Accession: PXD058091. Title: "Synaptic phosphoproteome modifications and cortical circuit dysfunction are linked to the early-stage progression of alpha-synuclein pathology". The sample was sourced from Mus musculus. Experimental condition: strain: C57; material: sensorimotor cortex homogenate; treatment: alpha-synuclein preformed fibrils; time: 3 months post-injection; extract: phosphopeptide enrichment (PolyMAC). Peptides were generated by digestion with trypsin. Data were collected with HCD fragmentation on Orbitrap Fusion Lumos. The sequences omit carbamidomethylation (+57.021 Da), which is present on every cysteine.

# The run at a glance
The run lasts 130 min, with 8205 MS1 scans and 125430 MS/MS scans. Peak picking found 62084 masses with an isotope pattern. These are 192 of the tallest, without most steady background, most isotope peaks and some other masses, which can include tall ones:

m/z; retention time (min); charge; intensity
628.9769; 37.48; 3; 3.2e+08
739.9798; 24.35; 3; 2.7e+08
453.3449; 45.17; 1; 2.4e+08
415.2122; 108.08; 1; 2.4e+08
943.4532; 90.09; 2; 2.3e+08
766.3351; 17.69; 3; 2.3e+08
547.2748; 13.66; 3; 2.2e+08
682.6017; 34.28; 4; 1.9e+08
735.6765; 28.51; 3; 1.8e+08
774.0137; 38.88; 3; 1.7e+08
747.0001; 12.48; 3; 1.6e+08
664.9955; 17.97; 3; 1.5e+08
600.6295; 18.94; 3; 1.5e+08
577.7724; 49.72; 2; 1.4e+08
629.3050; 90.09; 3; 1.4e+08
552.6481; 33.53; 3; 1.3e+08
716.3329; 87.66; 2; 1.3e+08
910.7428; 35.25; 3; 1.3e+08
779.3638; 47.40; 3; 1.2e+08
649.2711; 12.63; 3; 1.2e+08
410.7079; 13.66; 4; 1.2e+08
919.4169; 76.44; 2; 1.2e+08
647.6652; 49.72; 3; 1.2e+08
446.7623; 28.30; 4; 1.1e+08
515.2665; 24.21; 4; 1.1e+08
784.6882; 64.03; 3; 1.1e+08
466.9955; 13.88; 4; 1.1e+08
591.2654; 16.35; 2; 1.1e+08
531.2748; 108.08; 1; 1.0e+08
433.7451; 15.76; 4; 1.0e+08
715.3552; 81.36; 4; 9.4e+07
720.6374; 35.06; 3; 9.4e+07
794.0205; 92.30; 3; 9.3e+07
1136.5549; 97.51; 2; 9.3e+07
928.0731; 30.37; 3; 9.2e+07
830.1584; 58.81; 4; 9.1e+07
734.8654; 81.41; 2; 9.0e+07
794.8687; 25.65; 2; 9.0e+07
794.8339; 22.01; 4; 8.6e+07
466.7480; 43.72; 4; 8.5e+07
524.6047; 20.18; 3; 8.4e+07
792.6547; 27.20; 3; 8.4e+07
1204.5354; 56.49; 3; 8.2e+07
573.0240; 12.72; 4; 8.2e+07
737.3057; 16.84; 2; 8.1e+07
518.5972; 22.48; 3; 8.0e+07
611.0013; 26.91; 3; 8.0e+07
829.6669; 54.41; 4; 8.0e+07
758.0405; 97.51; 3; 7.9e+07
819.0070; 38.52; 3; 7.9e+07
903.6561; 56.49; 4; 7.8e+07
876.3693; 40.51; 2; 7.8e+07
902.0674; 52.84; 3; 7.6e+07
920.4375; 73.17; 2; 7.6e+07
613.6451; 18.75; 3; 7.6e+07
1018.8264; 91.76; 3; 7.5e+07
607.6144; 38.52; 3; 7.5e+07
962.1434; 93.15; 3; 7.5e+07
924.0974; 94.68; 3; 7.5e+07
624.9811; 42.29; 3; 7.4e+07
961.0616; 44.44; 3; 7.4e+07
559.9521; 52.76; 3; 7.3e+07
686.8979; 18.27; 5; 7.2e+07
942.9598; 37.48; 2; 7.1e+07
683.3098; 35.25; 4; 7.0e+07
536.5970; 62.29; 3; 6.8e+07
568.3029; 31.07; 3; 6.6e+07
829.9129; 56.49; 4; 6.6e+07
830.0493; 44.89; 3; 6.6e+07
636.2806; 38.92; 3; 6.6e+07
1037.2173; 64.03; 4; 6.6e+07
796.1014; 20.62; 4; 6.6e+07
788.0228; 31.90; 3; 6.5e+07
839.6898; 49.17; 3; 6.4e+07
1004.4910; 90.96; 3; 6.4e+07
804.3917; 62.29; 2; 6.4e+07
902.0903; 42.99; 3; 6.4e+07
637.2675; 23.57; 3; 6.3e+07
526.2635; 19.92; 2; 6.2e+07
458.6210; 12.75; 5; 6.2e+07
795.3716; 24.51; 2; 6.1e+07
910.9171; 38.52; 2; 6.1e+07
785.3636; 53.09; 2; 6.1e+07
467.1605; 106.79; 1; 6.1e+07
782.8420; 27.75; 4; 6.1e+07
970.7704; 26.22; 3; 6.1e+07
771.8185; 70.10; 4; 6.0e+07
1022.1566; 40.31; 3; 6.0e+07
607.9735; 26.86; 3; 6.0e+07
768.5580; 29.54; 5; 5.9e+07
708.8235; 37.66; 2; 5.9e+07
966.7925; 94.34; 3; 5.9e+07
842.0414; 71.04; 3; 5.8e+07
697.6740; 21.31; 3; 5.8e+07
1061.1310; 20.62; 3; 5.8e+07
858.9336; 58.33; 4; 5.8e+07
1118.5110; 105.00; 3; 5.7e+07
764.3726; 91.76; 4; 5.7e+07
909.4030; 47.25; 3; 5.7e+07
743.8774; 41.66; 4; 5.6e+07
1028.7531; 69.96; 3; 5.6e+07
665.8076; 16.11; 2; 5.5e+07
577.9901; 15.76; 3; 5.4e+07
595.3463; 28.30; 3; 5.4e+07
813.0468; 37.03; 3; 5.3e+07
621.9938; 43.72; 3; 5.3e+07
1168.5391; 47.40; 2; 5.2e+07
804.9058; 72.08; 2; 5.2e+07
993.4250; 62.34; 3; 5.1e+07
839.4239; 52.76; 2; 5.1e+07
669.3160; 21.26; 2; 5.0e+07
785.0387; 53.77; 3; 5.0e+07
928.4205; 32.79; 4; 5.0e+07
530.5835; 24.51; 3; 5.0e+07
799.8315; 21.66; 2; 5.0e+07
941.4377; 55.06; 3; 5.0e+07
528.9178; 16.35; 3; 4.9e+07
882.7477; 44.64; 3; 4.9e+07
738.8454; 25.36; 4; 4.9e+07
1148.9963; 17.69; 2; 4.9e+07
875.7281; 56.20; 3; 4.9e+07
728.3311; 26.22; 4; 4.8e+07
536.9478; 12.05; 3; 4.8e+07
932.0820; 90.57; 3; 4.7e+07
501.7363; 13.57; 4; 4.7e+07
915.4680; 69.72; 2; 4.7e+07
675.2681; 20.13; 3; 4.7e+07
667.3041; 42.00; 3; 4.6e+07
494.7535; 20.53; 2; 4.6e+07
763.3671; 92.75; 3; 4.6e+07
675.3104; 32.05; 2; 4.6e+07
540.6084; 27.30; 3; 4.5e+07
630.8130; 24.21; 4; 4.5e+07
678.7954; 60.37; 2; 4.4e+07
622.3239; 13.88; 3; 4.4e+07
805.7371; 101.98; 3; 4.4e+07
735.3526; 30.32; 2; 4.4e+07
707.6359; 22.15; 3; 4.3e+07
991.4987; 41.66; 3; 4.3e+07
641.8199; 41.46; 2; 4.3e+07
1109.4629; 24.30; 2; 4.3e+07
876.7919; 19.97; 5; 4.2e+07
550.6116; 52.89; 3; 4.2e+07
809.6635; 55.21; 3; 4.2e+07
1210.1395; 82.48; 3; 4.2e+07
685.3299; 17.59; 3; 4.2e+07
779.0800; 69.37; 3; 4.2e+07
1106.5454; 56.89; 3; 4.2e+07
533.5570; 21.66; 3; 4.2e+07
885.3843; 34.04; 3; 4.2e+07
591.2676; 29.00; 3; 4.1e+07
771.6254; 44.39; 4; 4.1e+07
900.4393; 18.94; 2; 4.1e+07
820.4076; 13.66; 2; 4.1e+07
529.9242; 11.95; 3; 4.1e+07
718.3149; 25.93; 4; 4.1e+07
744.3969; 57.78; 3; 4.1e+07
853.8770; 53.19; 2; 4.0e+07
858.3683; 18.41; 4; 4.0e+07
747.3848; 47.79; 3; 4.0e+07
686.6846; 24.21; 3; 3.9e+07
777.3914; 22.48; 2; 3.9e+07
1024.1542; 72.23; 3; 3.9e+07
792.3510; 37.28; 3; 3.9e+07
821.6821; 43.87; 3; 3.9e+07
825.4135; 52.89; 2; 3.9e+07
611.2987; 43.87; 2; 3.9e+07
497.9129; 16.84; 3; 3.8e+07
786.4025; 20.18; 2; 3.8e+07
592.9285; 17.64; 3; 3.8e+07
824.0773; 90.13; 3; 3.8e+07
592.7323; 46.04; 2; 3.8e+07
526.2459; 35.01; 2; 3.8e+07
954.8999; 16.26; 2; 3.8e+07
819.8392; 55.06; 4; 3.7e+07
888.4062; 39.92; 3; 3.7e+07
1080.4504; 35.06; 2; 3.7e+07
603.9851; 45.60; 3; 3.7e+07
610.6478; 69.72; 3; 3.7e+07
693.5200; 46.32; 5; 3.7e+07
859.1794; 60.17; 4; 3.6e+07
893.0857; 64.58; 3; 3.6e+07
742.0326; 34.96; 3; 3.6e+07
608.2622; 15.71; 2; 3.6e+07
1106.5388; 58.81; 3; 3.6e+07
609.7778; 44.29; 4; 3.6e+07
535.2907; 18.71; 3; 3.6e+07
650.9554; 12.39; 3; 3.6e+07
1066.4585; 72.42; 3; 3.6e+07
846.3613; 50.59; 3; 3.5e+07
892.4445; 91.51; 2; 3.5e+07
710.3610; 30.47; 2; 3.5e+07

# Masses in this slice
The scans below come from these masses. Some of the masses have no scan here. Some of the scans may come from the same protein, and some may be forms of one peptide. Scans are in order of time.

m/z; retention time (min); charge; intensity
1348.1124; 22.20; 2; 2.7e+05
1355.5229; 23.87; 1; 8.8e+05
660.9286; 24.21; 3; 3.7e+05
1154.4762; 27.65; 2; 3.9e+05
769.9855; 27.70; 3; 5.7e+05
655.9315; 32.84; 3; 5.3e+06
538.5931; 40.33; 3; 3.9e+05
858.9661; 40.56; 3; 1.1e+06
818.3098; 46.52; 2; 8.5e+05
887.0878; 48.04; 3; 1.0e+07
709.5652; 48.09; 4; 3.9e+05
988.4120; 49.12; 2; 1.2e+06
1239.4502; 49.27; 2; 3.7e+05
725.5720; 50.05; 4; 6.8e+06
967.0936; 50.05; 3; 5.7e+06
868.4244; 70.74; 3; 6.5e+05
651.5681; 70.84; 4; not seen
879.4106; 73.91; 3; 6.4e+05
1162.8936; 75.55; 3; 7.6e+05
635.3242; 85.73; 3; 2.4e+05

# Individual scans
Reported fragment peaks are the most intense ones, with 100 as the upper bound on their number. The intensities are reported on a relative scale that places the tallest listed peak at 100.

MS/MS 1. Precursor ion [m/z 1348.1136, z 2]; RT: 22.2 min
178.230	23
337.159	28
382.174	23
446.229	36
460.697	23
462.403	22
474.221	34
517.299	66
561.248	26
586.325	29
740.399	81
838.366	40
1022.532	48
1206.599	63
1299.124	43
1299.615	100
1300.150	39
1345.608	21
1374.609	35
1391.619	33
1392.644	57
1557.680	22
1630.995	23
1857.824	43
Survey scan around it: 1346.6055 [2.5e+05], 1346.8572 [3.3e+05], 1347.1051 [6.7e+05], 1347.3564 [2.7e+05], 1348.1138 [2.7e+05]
Proposed peptides: {"GAHAHSGPTSAGSSSVPSPGQPGS[+79.9663]PSVSK": "85%"}
Fragment annotation:
337.159  b4
474.221  b5
517.299  y5
561.248  b6
838.366  y8
1206.599  y13-H3PO4
1299.124  precursor-H3PO4++
1299.615  precursor-H3PO4++ isotope
1391.619  b16
1557.680  b18-H2O
1857.824  b21

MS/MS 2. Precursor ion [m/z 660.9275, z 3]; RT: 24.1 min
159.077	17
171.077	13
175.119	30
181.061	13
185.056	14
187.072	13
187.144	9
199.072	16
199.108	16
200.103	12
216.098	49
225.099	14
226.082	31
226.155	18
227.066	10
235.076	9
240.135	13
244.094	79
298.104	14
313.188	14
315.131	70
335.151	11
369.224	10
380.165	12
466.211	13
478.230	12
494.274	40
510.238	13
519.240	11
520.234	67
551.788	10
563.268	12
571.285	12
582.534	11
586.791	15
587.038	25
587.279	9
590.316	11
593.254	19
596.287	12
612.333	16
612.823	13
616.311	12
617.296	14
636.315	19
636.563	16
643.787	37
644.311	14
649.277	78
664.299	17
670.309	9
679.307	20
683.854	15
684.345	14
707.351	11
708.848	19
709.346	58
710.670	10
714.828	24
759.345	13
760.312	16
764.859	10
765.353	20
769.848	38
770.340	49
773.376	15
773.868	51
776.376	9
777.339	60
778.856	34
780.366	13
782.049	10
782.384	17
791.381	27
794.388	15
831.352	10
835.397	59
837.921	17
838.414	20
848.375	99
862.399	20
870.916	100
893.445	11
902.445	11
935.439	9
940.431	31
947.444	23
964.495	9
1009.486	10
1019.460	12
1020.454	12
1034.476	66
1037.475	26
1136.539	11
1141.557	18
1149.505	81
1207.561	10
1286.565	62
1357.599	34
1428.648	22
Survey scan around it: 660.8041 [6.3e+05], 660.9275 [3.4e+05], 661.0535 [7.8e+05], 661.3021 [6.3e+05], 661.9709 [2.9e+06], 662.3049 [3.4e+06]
Proposed peptides: {"SM[+15.9949]S[+79.9663]DPKPLS[+79.9663]PTADESSR": "65%", "S[+79.9663]M[+15.9949]SDPKPLS[+79.9663]PTADESSR": "20%"}
These differ only in where the modification sits.
Fragment annotation (top candidate):
171.077  b2-CH4SO
175.119  y1
235.076  b2
466.211  y9-H3PO4++
478.230  y4
571.285  y11-H3PO4++
593.254  y5
664.299  y6
683.854  y13-H3PO4++
765.353  y7
862.399  y8
1141.557  y11-H3PO4

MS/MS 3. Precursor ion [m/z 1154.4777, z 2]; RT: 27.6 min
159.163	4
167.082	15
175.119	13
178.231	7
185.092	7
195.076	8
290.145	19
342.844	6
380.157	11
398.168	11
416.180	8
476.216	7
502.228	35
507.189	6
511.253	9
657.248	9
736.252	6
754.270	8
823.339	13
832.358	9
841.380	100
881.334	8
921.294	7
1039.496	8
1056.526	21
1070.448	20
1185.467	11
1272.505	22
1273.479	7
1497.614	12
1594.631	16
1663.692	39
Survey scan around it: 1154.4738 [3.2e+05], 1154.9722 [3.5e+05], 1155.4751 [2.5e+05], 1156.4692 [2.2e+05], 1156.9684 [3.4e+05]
Proposed peptides: {"GSTTSIPS[+79.9663]PQSDGGDPNQPDDR": "90%"}
Fragment annotation:
175.119  y1
290.145  y2
416.180  b5-H2O
502.228  y4
832.358  y16-H3PO4++
841.380  y7
881.334  y16++
1070.448  y10
1185.467  y11
1272.505  y12
1497.614  y14
1663.692  y16-H3PO4

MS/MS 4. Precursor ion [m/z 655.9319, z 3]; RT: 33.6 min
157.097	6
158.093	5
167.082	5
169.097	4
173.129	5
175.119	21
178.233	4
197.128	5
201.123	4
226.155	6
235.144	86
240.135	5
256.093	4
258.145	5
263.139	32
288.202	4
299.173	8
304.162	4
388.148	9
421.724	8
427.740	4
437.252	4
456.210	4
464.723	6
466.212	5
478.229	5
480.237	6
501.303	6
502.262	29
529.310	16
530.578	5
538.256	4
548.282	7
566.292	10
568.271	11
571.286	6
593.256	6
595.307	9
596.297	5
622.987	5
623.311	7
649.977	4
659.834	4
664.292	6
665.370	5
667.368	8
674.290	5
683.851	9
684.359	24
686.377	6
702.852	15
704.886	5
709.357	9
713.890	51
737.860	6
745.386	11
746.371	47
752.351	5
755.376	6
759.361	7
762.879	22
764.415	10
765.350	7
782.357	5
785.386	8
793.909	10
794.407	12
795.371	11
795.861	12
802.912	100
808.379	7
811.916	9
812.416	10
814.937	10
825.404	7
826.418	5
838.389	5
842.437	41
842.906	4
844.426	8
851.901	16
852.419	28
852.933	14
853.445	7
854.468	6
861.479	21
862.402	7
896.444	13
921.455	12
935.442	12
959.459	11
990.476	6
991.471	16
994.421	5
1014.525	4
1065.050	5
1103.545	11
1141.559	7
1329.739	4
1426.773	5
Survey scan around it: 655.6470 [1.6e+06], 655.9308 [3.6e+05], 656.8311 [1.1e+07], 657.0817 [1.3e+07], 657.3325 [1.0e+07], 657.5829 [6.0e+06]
Proposed peptides: {"SMS[+79.9663]DPKPLS[+79.9663]PTADESSR as its M+1 isotope": "50%", "S[+79.9663]MSDPKPLS[+79.9663]PTADESSR as its M+1 isotope": "40%"}
These differ only in where the modification sits.
Fragment annotation (top candidate):
158.093  y1-NH3
175.119  y1
466.212  y9-H3PO4++
478.229  y4
571.286  y11-H3PO4++
593.256  y5
664.292  y6
683.851  y13-H3PO4++
684.359  y13-H3PO4++ isotope
765.350  y7
862.402  y8
1141.559  y11-H3PO4

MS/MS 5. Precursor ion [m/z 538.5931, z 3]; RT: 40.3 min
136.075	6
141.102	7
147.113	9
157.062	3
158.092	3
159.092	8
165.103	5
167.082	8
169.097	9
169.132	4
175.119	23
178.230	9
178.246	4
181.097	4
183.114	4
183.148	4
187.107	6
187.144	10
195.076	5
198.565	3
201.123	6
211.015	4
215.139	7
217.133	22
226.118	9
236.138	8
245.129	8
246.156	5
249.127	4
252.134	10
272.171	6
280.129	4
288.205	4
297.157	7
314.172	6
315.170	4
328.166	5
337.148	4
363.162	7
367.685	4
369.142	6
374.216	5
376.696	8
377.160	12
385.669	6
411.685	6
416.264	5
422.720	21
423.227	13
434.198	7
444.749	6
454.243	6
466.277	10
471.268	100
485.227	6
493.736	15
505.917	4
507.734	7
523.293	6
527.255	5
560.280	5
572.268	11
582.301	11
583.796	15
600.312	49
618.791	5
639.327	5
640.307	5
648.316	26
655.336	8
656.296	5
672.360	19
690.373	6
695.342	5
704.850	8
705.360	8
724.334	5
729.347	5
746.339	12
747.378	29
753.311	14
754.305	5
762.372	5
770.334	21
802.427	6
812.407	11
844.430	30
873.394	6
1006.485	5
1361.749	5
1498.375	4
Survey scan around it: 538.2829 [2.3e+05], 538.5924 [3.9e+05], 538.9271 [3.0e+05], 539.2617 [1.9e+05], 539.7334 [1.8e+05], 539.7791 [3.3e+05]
Proposed peptides: {"KRS[+79.9663]FGNPFEPQAR": "99%"}
Fragment annotation:
158.092  y1-NH3
175.119  y1
217.133  int(PF-CO)
226.118  int(PQ)
236.138  y4++
245.129  int(PF)
246.156  y2
297.157  int(PQA)
374.216  y3
377.160  b6-NH3++
385.669  b6++
422.720  y7++
434.198  b7++
454.243  y4-NH3
471.268  y4
507.734  b8++
582.301  y5-H2O
600.312  y5
656.296  b5
672.360  b6-H3PO4
747.378  y6
753.311  b6-NH3
770.334  b6
844.430  y7

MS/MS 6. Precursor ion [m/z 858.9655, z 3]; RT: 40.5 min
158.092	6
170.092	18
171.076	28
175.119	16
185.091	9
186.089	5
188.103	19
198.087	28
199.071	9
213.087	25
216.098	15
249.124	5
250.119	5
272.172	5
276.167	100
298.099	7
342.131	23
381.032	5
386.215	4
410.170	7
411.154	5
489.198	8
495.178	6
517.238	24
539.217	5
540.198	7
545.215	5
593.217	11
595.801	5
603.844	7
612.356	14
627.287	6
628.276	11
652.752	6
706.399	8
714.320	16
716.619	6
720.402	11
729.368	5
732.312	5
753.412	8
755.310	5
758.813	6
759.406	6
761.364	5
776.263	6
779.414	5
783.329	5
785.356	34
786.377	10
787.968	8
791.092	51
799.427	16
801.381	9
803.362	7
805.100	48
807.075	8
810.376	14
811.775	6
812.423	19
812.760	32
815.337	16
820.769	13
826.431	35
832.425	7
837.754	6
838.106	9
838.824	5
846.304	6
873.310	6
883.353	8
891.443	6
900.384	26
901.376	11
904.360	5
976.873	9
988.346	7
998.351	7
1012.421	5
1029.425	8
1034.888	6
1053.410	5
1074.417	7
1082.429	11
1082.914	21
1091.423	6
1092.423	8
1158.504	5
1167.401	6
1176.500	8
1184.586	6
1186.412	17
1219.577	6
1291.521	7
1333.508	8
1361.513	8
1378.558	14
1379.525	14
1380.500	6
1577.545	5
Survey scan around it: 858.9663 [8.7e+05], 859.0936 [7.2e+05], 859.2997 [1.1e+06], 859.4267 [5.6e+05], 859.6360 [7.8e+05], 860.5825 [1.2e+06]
Proposed peptides: {"QSPDEFCHSDFEDAS[+79.9663]QGS[+79.9663]DTR": "80%", "QSPDEFCHS[+79.9663]DFEDASQGS[+79.9663]DTR": "5%"}
These differ only in where the modification sits.
Fragment annotation (top candidate):
158.092  y1-NH3
175.119  y1
188.103  a2
198.087  b2-H2O
199.071  b2-NH3
216.098  b2
276.167  y2
342.131  int(PDE)
410.170  b4-H2O
411.154  b4-NH3
489.198  int(PDEF)
517.238  y5-H3PO4
539.217  b5-H2O
540.198  b5-NH3
593.217  b10-H2O++
846.304  b7-H2O
998.351  y9-H3PO4
1186.412  b10-NH3
1577.545  b13-NH3

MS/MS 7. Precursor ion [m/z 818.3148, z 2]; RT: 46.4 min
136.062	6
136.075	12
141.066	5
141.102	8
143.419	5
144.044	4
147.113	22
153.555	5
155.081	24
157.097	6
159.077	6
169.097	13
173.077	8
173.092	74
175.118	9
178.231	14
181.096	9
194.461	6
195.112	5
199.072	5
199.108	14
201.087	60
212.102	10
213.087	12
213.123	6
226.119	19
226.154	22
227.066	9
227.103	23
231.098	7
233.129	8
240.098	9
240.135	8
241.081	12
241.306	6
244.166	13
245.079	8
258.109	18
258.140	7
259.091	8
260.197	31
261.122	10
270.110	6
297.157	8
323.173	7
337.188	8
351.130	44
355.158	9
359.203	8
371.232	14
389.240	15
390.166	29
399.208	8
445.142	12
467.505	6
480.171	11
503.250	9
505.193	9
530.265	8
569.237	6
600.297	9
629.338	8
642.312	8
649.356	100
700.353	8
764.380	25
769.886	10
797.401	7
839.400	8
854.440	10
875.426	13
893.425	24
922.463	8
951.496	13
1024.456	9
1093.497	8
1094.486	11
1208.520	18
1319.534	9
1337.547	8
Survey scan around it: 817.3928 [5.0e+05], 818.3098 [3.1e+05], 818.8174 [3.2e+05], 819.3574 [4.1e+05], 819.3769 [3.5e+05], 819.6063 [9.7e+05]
Proposed peptides: {"AEEDS[+79.9663]MEDPYELK": "99%"}
Fragment annotation:
136.075  immonium Y
147.113  y1
173.092  a2
201.087  b2
260.197  y2
371.232  y3-H2O
389.240  y3
390.166  int(PYE)
503.250  int(PYEL)
505.193  int(EDPY)
649.356  y5
764.380  y6
893.425  y7
1024.456  y8
1093.497  y9-H3PO4
1208.520  y10-H3PO4
1337.547  y11-H3PO4

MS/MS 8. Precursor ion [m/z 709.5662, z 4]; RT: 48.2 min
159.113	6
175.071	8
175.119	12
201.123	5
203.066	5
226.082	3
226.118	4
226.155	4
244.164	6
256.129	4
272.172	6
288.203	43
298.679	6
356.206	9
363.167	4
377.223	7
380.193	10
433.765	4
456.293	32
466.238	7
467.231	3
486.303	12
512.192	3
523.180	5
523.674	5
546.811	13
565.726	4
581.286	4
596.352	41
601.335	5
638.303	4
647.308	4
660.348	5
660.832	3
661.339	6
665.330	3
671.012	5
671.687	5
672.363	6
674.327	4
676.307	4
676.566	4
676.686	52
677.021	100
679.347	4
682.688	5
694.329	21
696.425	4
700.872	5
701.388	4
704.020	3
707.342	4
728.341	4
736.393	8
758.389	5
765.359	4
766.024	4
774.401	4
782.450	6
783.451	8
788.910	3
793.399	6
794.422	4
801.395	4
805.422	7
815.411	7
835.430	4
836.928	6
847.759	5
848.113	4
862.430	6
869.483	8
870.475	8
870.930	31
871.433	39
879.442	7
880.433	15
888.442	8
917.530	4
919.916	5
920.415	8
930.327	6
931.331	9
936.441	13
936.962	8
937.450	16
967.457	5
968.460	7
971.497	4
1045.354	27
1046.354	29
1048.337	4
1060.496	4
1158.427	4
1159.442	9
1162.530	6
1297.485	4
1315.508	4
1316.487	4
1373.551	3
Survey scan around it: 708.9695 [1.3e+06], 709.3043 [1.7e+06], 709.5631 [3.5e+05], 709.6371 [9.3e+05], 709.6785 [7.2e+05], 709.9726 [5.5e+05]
Proposed peptides: {"QNSLEY[+79.9663]M[+15.9949]DQNDDRLKSEADTLPR as its M+1 isotope": "65%", "QNS[+79.9663]LEYM[+15.9949]DQNDDRLKSEADTLPR as its M+1 isotope": "30%"}
These differ only in where the modification sits.
Fragment annotation (top candidate):
175.119  y1
226.082  b2-NH3
272.172  y2
486.303  y4
601.335  y5
672.363  y6
700.872  y12++
758.389  y13++
801.395  y7
815.411  y14++
870.930  y15-NH3++
871.433  y15-NH3++ isotope
879.442  y15++
888.442  y8
936.962  y16++

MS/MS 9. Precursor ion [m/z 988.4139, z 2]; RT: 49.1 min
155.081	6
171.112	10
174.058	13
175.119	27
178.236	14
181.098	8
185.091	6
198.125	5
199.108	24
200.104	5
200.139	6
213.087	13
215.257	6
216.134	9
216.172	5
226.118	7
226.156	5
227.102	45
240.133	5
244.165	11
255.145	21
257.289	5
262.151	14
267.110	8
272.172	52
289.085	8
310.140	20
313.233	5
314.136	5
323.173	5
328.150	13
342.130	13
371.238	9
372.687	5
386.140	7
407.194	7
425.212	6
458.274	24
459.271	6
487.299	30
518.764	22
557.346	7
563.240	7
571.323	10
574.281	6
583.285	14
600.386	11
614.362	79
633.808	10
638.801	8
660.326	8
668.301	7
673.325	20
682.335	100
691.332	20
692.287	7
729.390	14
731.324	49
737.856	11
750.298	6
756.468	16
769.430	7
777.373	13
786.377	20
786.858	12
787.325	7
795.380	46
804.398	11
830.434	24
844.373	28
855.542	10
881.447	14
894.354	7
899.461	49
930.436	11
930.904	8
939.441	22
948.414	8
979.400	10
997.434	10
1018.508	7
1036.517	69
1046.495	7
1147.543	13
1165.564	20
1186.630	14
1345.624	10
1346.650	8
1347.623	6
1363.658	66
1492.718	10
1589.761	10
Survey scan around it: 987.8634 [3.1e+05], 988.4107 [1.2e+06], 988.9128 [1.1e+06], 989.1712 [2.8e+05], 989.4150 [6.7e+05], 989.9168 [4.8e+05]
Proposed peptides: {"[+42.0106]-MDPEPTEHS[+79.9663]TDGVSVPR": "98%"}
Fragment annotation:
171.112  int(PT-CO)
174.058  b1
175.119  y1
181.098  int(PT-H2O)
185.091  int(DP-CO)
199.108  int(PT)
213.087  int(DP)
227.102  int(PE)
255.145  y2-NH3
267.110  int(EH)
272.172  y2
289.085  b2
310.140  int(EPT-H2O)
328.150  int(EPT)
342.130  int(DPE)
371.238  y3
386.140  b3
458.274  y4
518.764  y10-H3PO4++
557.346  y5
583.285  y11-H3PO4++
614.362  y6
633.808  y12-H3PO4++
682.335  y13-H3PO4++
729.390  y7
731.324  y13++
787.325  y14-NH3++
795.380  y15-H3PO4++
830.434  y8
844.373  y15++
899.461  y9-H3PO4
979.400  b8
997.434  y9
1036.517  y10-H3PO4
1165.564  y11-H3PO4
1363.658  y13-H3PO4
1492.718  y14-H3PO4
1589.761  y15-H3PO4

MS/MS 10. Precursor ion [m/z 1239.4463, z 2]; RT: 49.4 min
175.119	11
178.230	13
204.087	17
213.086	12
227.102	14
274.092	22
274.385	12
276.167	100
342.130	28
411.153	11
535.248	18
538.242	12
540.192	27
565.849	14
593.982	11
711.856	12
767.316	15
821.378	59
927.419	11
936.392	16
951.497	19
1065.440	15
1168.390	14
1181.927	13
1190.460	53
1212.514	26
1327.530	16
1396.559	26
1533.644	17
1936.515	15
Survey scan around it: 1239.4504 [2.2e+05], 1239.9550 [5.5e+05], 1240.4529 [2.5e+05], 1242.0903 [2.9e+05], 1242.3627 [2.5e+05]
Proposed peptides: {"[-17.0265]-QSPDEFCHS[+79.9663]DFEDASQGSDTR": "99%"}
Fragment annotation:
175.119  y1
213.086  int(PD)
276.167  y2
342.130  int(PDE)
411.153  b4
535.248  y5
540.192  b5
767.316  y14-H3PO4++
821.378  y8
936.392  y9
1065.440  y10
1168.390  b10-H3PO4
1190.460  precursor-H3PO4++
1212.514  y11
1327.530  y12
1396.559  y13-H3PO4
1533.644  y14-H3PO4

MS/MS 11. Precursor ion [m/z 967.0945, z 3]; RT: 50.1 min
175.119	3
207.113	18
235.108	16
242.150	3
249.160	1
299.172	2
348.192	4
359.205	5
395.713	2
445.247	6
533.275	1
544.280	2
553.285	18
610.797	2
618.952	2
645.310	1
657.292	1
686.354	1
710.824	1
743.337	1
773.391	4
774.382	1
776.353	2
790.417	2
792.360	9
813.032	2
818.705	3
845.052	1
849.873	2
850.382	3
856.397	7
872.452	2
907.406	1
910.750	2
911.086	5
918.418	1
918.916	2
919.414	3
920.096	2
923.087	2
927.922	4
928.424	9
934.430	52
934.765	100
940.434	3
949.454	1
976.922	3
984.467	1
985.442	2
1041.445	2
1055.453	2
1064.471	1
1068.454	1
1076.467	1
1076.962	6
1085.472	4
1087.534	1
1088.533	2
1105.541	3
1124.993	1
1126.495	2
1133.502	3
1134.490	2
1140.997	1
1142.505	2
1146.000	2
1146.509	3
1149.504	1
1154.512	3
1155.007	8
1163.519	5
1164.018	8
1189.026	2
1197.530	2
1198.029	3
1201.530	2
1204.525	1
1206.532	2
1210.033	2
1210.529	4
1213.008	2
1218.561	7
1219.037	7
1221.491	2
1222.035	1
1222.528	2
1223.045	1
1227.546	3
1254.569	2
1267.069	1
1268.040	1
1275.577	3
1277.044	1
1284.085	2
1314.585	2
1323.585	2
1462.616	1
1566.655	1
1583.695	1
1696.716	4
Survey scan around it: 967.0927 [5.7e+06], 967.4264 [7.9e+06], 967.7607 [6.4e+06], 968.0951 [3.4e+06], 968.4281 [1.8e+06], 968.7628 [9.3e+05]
Proposed peptides: {"AYLQGVAEDRDYMS[+79.9663]DSEVSSTRPSR": "99%"}
Fragment annotation:
175.119  y1
207.113  a2
235.108  b2
242.150  int(LQ)
299.172  int(LQG)
348.192  b3
359.205  y3
395.713  y7++
445.247  y8++
533.275  b5
544.280  y10-H2O++
553.285  y10++
610.797  y11++
645.310  y12-H3PO4++
686.354  b7-NH3
710.824  y13-H3PO4++
773.391  y7-NH3
790.417  y7
792.360  y14-H3PO4++
849.873  y15-H3PO4++
850.382  y15-H3PO4++ isotope
872.452  y8-NH3
927.922  y16-H3PO4++
934.430  precursor-H3PO4+++
934.765  precursor-H3PO4+++ isotope
976.922  y16++
985.442  y17-H3PO4++
1085.472  y19-H3PO4++
1088.533  y10-NH3
1163.519  y21-H3PO4++
1164.018  y21-H3PO4++ isotope
1227.546  y22-H3PO4++
1268.040  y22-NH3++
1284.085  y23-H3PO4++
1696.716  b15-H3PO4

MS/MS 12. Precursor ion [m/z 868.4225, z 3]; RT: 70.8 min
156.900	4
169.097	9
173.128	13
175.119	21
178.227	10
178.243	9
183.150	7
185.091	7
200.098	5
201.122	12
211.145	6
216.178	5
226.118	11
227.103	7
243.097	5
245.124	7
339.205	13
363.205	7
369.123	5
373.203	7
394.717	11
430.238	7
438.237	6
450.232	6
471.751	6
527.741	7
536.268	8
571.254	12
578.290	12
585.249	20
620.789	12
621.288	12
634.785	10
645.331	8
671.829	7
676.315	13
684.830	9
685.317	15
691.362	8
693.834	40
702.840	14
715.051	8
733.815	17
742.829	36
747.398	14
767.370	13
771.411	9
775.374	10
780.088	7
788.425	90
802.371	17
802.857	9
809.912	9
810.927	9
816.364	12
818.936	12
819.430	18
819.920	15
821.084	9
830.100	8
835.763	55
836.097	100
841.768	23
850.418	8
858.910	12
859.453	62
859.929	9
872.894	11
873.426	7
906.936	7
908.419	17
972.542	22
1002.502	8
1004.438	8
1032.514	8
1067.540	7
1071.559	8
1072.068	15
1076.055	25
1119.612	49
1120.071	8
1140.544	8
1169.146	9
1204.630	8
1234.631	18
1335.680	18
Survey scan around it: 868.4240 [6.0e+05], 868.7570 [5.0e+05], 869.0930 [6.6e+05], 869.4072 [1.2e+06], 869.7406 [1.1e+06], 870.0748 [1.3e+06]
Proposed peptides: {"T[+79.9663]TETRRSQEVTDFLAPLQTSSR": "35%", "TTETRRS[+79.9663]QEVTDFLAPLQTSSR": "30%", "TT[+79.9663]ETRRSQEVTDFLAPLQTSSR": "25%", "TTET[+79.9663]RRSQEVTDFLAPLQTSSR": "10%"}
These differ only in where the modification sits.
Fragment annotation (top candidate):
169.097  int(AP)
173.128  int(VT-CO)
175.119  y1
183.150  int(PL-CO)
185.091  b2-H3PO4
201.122  int(VT)
211.145  int(PL)
245.124  y2-NH3
339.205  int(PLQ)
394.717  y7++
430.238  y8++
450.232  y4
536.268  b9-H3PO4++
578.290  y5
585.249  b9++
634.785  b10++
676.315  b11-H2O++
685.317  b11++
691.362  y6
693.834  b12-H3PO4++
733.815  b12-H2O++
742.829  b12++
767.370  b13-H3PO4++
771.411  y7-NH3
788.425  y7
816.364  b13++
835.763  precursor-H3PO4+++
836.097  precursor-H3PO4+++ isotope
859.453  y8
872.894  b14++
908.419  b15++
972.542  y9
1119.612  y10
1234.631  y11
1335.680  y12

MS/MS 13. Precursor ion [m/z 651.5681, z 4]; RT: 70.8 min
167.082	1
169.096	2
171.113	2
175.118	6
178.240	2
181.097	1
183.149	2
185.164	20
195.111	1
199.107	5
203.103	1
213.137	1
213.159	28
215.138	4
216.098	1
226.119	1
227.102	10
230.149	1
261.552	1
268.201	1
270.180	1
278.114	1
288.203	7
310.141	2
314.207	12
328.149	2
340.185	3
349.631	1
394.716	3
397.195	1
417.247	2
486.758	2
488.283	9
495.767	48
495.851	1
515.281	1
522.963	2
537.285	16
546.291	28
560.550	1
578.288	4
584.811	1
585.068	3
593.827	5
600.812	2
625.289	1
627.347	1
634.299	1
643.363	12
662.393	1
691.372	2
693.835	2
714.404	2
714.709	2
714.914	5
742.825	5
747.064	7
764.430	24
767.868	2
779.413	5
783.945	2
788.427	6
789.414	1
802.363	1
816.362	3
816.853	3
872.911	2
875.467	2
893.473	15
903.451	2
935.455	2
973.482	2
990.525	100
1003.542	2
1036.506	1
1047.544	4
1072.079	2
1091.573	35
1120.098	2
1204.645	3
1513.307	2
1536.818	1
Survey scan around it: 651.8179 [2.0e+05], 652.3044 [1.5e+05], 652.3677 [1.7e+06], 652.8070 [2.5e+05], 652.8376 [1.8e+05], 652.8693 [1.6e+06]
Proposed peptides: {"TTETRRSQEVT[+79.9663]DFLAPLQTSSR": "35%", "TTETRRS[+79.9663]QEVTDFLAPLQTSSR": "30%", "TTET[+79.9663]RRSQEVTDFLAPLQTSSR": "15%"}
These differ only in where the modification sits.
Fragment annotation (top candidate):
175.118  y1
203.103  b2
394.716  y7++
578.288  y5
691.372  y6
693.835  b12-H3PO4++
742.825  b12++
788.427  y7
816.362  b13++
872.911  b14++
Probably co-isolated: VLTPELYAELR (2+), giving b2 213.159, y2 288.203, b3 314.207, y3 417.247, y4 488.283, y6 764.430, y7 893.473, y8 990.525, y9 1091.573

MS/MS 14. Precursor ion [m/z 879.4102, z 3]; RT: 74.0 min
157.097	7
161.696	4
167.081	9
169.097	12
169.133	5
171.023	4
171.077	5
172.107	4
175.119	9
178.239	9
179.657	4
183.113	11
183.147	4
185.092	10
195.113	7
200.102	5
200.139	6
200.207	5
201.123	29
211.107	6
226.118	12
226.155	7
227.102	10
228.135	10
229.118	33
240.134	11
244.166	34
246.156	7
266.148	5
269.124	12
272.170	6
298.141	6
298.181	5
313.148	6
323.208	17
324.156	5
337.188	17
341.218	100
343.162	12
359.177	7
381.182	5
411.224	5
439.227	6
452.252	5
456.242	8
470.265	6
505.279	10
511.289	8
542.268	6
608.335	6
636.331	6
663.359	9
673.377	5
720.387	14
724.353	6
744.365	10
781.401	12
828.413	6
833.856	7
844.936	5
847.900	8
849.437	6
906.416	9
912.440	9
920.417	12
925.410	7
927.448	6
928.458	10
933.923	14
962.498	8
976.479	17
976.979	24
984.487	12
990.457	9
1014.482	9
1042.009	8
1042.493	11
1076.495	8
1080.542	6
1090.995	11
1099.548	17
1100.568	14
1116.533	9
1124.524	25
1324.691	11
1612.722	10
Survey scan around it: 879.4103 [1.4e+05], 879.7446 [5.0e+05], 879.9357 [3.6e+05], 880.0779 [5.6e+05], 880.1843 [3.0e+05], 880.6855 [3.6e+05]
Proposed peptides: {"LDLNMLSDS[+79.9663]ENPQHLELHEPPK": "70%", "LDLNMLS[+79.9663]DSENPQHLELHEPPK": "20%"}
These differ only in where the modification sits.
Fragment annotation (top candidate):
201.123  a2
211.107  b2-H2O
226.155  y2-H2O
229.118  b2
244.166  y2
323.208  y3-H2O
324.156  int(EPP)
341.218  y3
343.162  int(DLN)
359.177  int(LNM)
439.227  b4-NH3
452.252  y4-H2O
456.242  b4
470.265  y4
849.437  y7
925.410  y15++
976.479  y17-H3PO4++
976.979  y17-H3PO4++ isotope
1042.009  y18-H3PO4++
1090.995  y18++
1324.691  y11

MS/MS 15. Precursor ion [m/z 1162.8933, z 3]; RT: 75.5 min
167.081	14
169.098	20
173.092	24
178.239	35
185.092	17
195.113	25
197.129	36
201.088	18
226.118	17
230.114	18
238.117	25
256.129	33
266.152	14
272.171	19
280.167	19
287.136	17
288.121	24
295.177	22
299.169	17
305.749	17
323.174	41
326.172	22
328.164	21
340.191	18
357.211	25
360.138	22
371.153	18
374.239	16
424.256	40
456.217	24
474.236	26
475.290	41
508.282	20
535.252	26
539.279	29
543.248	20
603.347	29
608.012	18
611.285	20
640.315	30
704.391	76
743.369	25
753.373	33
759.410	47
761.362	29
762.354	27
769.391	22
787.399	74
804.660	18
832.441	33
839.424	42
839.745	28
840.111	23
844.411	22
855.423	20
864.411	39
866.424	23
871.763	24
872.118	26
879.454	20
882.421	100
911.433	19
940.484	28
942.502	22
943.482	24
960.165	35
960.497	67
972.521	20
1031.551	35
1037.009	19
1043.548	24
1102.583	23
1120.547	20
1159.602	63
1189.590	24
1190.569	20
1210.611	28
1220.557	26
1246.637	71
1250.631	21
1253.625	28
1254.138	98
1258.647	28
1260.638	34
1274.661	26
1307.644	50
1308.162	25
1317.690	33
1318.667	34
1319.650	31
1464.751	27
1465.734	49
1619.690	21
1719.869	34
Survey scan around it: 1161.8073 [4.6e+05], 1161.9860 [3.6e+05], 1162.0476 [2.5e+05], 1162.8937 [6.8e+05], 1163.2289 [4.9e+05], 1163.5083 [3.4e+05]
Proposed peptides: {"TADSVS[+79.9663]PLEPPTKDTFPSAFASGAAQQTQTQVK as its M+1 isotope": "80%", "TADS[+79.9663]VSPLEPPTKDTFPSAFASGAAQQTQTQVK as its M+1 isotope": "15%"}
These differ only in where the modification sits.
Fragment annotation (top candidate):
173.092  b2
238.117  int(PSA-H2O)
256.129  int(PSA)
287.136  int(ASGA)
288.121  b3
328.164  int(AQQ)
357.211  y3-NH3
374.239  y3
424.256  int(PPTK)
456.217  b5-H2O
474.236  int(PSAFA)
475.290  y4
539.279  int(PPTKD)
543.248  b6-H3PO4
603.347  y5
704.391  y6
753.373  b8-H3PO4
761.362  b15-H3PO4++
832.441  y7
882.421  b9-H3PO4
942.502  y8-H2O
943.482  y8-NH3
960.497  y8
1031.551  y9
1102.583  y10
1159.602  y11
1246.637  y12
1253.625  y24++
1317.690  y13
1464.751  y14
1619.690  b15
1719.869  y17

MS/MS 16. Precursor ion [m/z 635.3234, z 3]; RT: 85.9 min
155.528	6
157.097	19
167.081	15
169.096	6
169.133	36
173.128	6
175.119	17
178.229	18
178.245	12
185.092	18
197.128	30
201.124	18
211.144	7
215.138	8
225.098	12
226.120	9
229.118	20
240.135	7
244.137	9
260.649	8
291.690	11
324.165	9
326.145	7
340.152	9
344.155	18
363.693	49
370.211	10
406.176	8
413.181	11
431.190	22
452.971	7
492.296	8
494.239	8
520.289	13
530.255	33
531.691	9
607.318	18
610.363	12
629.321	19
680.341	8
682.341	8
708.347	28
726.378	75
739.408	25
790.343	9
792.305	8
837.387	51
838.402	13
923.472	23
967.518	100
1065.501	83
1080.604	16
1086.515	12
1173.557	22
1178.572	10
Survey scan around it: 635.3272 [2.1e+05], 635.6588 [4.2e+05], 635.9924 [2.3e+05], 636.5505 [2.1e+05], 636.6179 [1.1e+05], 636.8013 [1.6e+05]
Proposed peptides: {"SRLS[+79.9663]AIEIDIPVVSHST": "85%", "S[+79.9663]RLSAIEIDIPVVSHST": "15%"}
These differ only in where the modification sits.
Fragment annotation (top candidate):
169.133  int(PV-CO)
197.128  int(PV)
201.124  int(ID-CO)
211.144  int(IP)
225.098  int(SH)
229.118  int(ID)
244.137  b2
324.165  int(VSH)
326.145  y3-H2O
344.155  y3
363.693  y7++
370.211  b7-H3PO4++
413.181  y4-H2O
431.190  y4
520.289  int(PVVSH)
530.255  y5
607.318  int(PVVSHS)
610.363  b6-H3PO4
629.321  y6
708.347  b6
726.378  y7
739.408  b7-H3PO4
837.387  b7
967.518  b9-H3PO4
1065.501  b9
1080.604  b10-H3PO4
1178.572  b10

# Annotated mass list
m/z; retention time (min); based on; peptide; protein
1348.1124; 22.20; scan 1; GAHAHSGPTSAGSSSVPSPGQPGS[+79.9663]PSVSK; Pclo
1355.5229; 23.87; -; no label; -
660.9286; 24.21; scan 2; SM[+15.9949]S[+79.9663]DPKPLS[+79.9663]PTADESSR (site uncertain); Pclo
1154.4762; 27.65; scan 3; GSTTSIPS[+79.9663]PQSDGGDPNQPDDR; Mb21d2
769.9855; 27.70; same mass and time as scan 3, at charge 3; GSTTSIPS[+79.9663]PQSDGGDPNQPDDR; Mb21d2
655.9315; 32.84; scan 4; SMS[+79.9663]DPKPLS[+79.9663]PTADESSR as its M+1 isotope (site uncertain); Pclo
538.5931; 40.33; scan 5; KRS[+79.9663]FGNPFEPQAR; Camkk1
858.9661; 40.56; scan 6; QSPDEFCHSDFEDAS[+79.9663]QGS[+79.9663]DTR (site uncertain); Kctd16
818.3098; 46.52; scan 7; AEEDS[+79.9663]MEDPYELK; Pclo
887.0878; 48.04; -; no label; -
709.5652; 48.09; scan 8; QNSLEY[+79.9663]M[+15.9949]DQNDDRLKSEADTLPR as its M+1 isotope (site uncertain); Hepacam
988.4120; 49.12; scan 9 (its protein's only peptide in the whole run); [+42.0106]-MDPEPTEHS[+79.9663]TDGVSVPR; Slc3a2 (rests on one peptide)
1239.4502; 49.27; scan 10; [-17.0265]-QSPDEFCHS[+79.9663]DFEDASQGSDTR; Kctd16
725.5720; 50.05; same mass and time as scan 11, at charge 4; AYLQGVAEDRDYMS[+79.9663]DSEVSSTRPSR; Pclo
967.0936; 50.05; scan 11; AYLQGVAEDRDYMS[+79.9663]DSEVSSTRPSR; Pclo
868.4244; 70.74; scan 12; T[+79.9663]TETRRSQEVTDFLAPLQTSSR (site uncertain); Pclo
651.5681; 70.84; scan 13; TTETRRSQEVT[+79.9663]DFLAPLQTSSR (site uncertain); Pclo
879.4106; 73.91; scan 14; LDLNMLSDS[+79.9663]ENPQHLELHEPPK (site uncertain); Pclo
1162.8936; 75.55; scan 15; TADSVS[+79.9663]PLEPPTKDTFPSAFASGAAQQTQTQVK as its M+1 isotope (site uncertain); Synrg
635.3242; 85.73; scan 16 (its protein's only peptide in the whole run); SRLS[+79.9663]AIEIDIPVVSHST (site uncertain); Cldn12 (rests on one peptide)

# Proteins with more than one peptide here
- Scans 1, 2, 4, 7, 11, 12, 13 and 14: 6 peptides of Protein piccolo (Pclo, Q9QYX7). These scans cover residues 3608-3624, 3750-3774, 4010-4031, 4038-4050, 4516-4537 and 4575-4603 of its 5068 residues.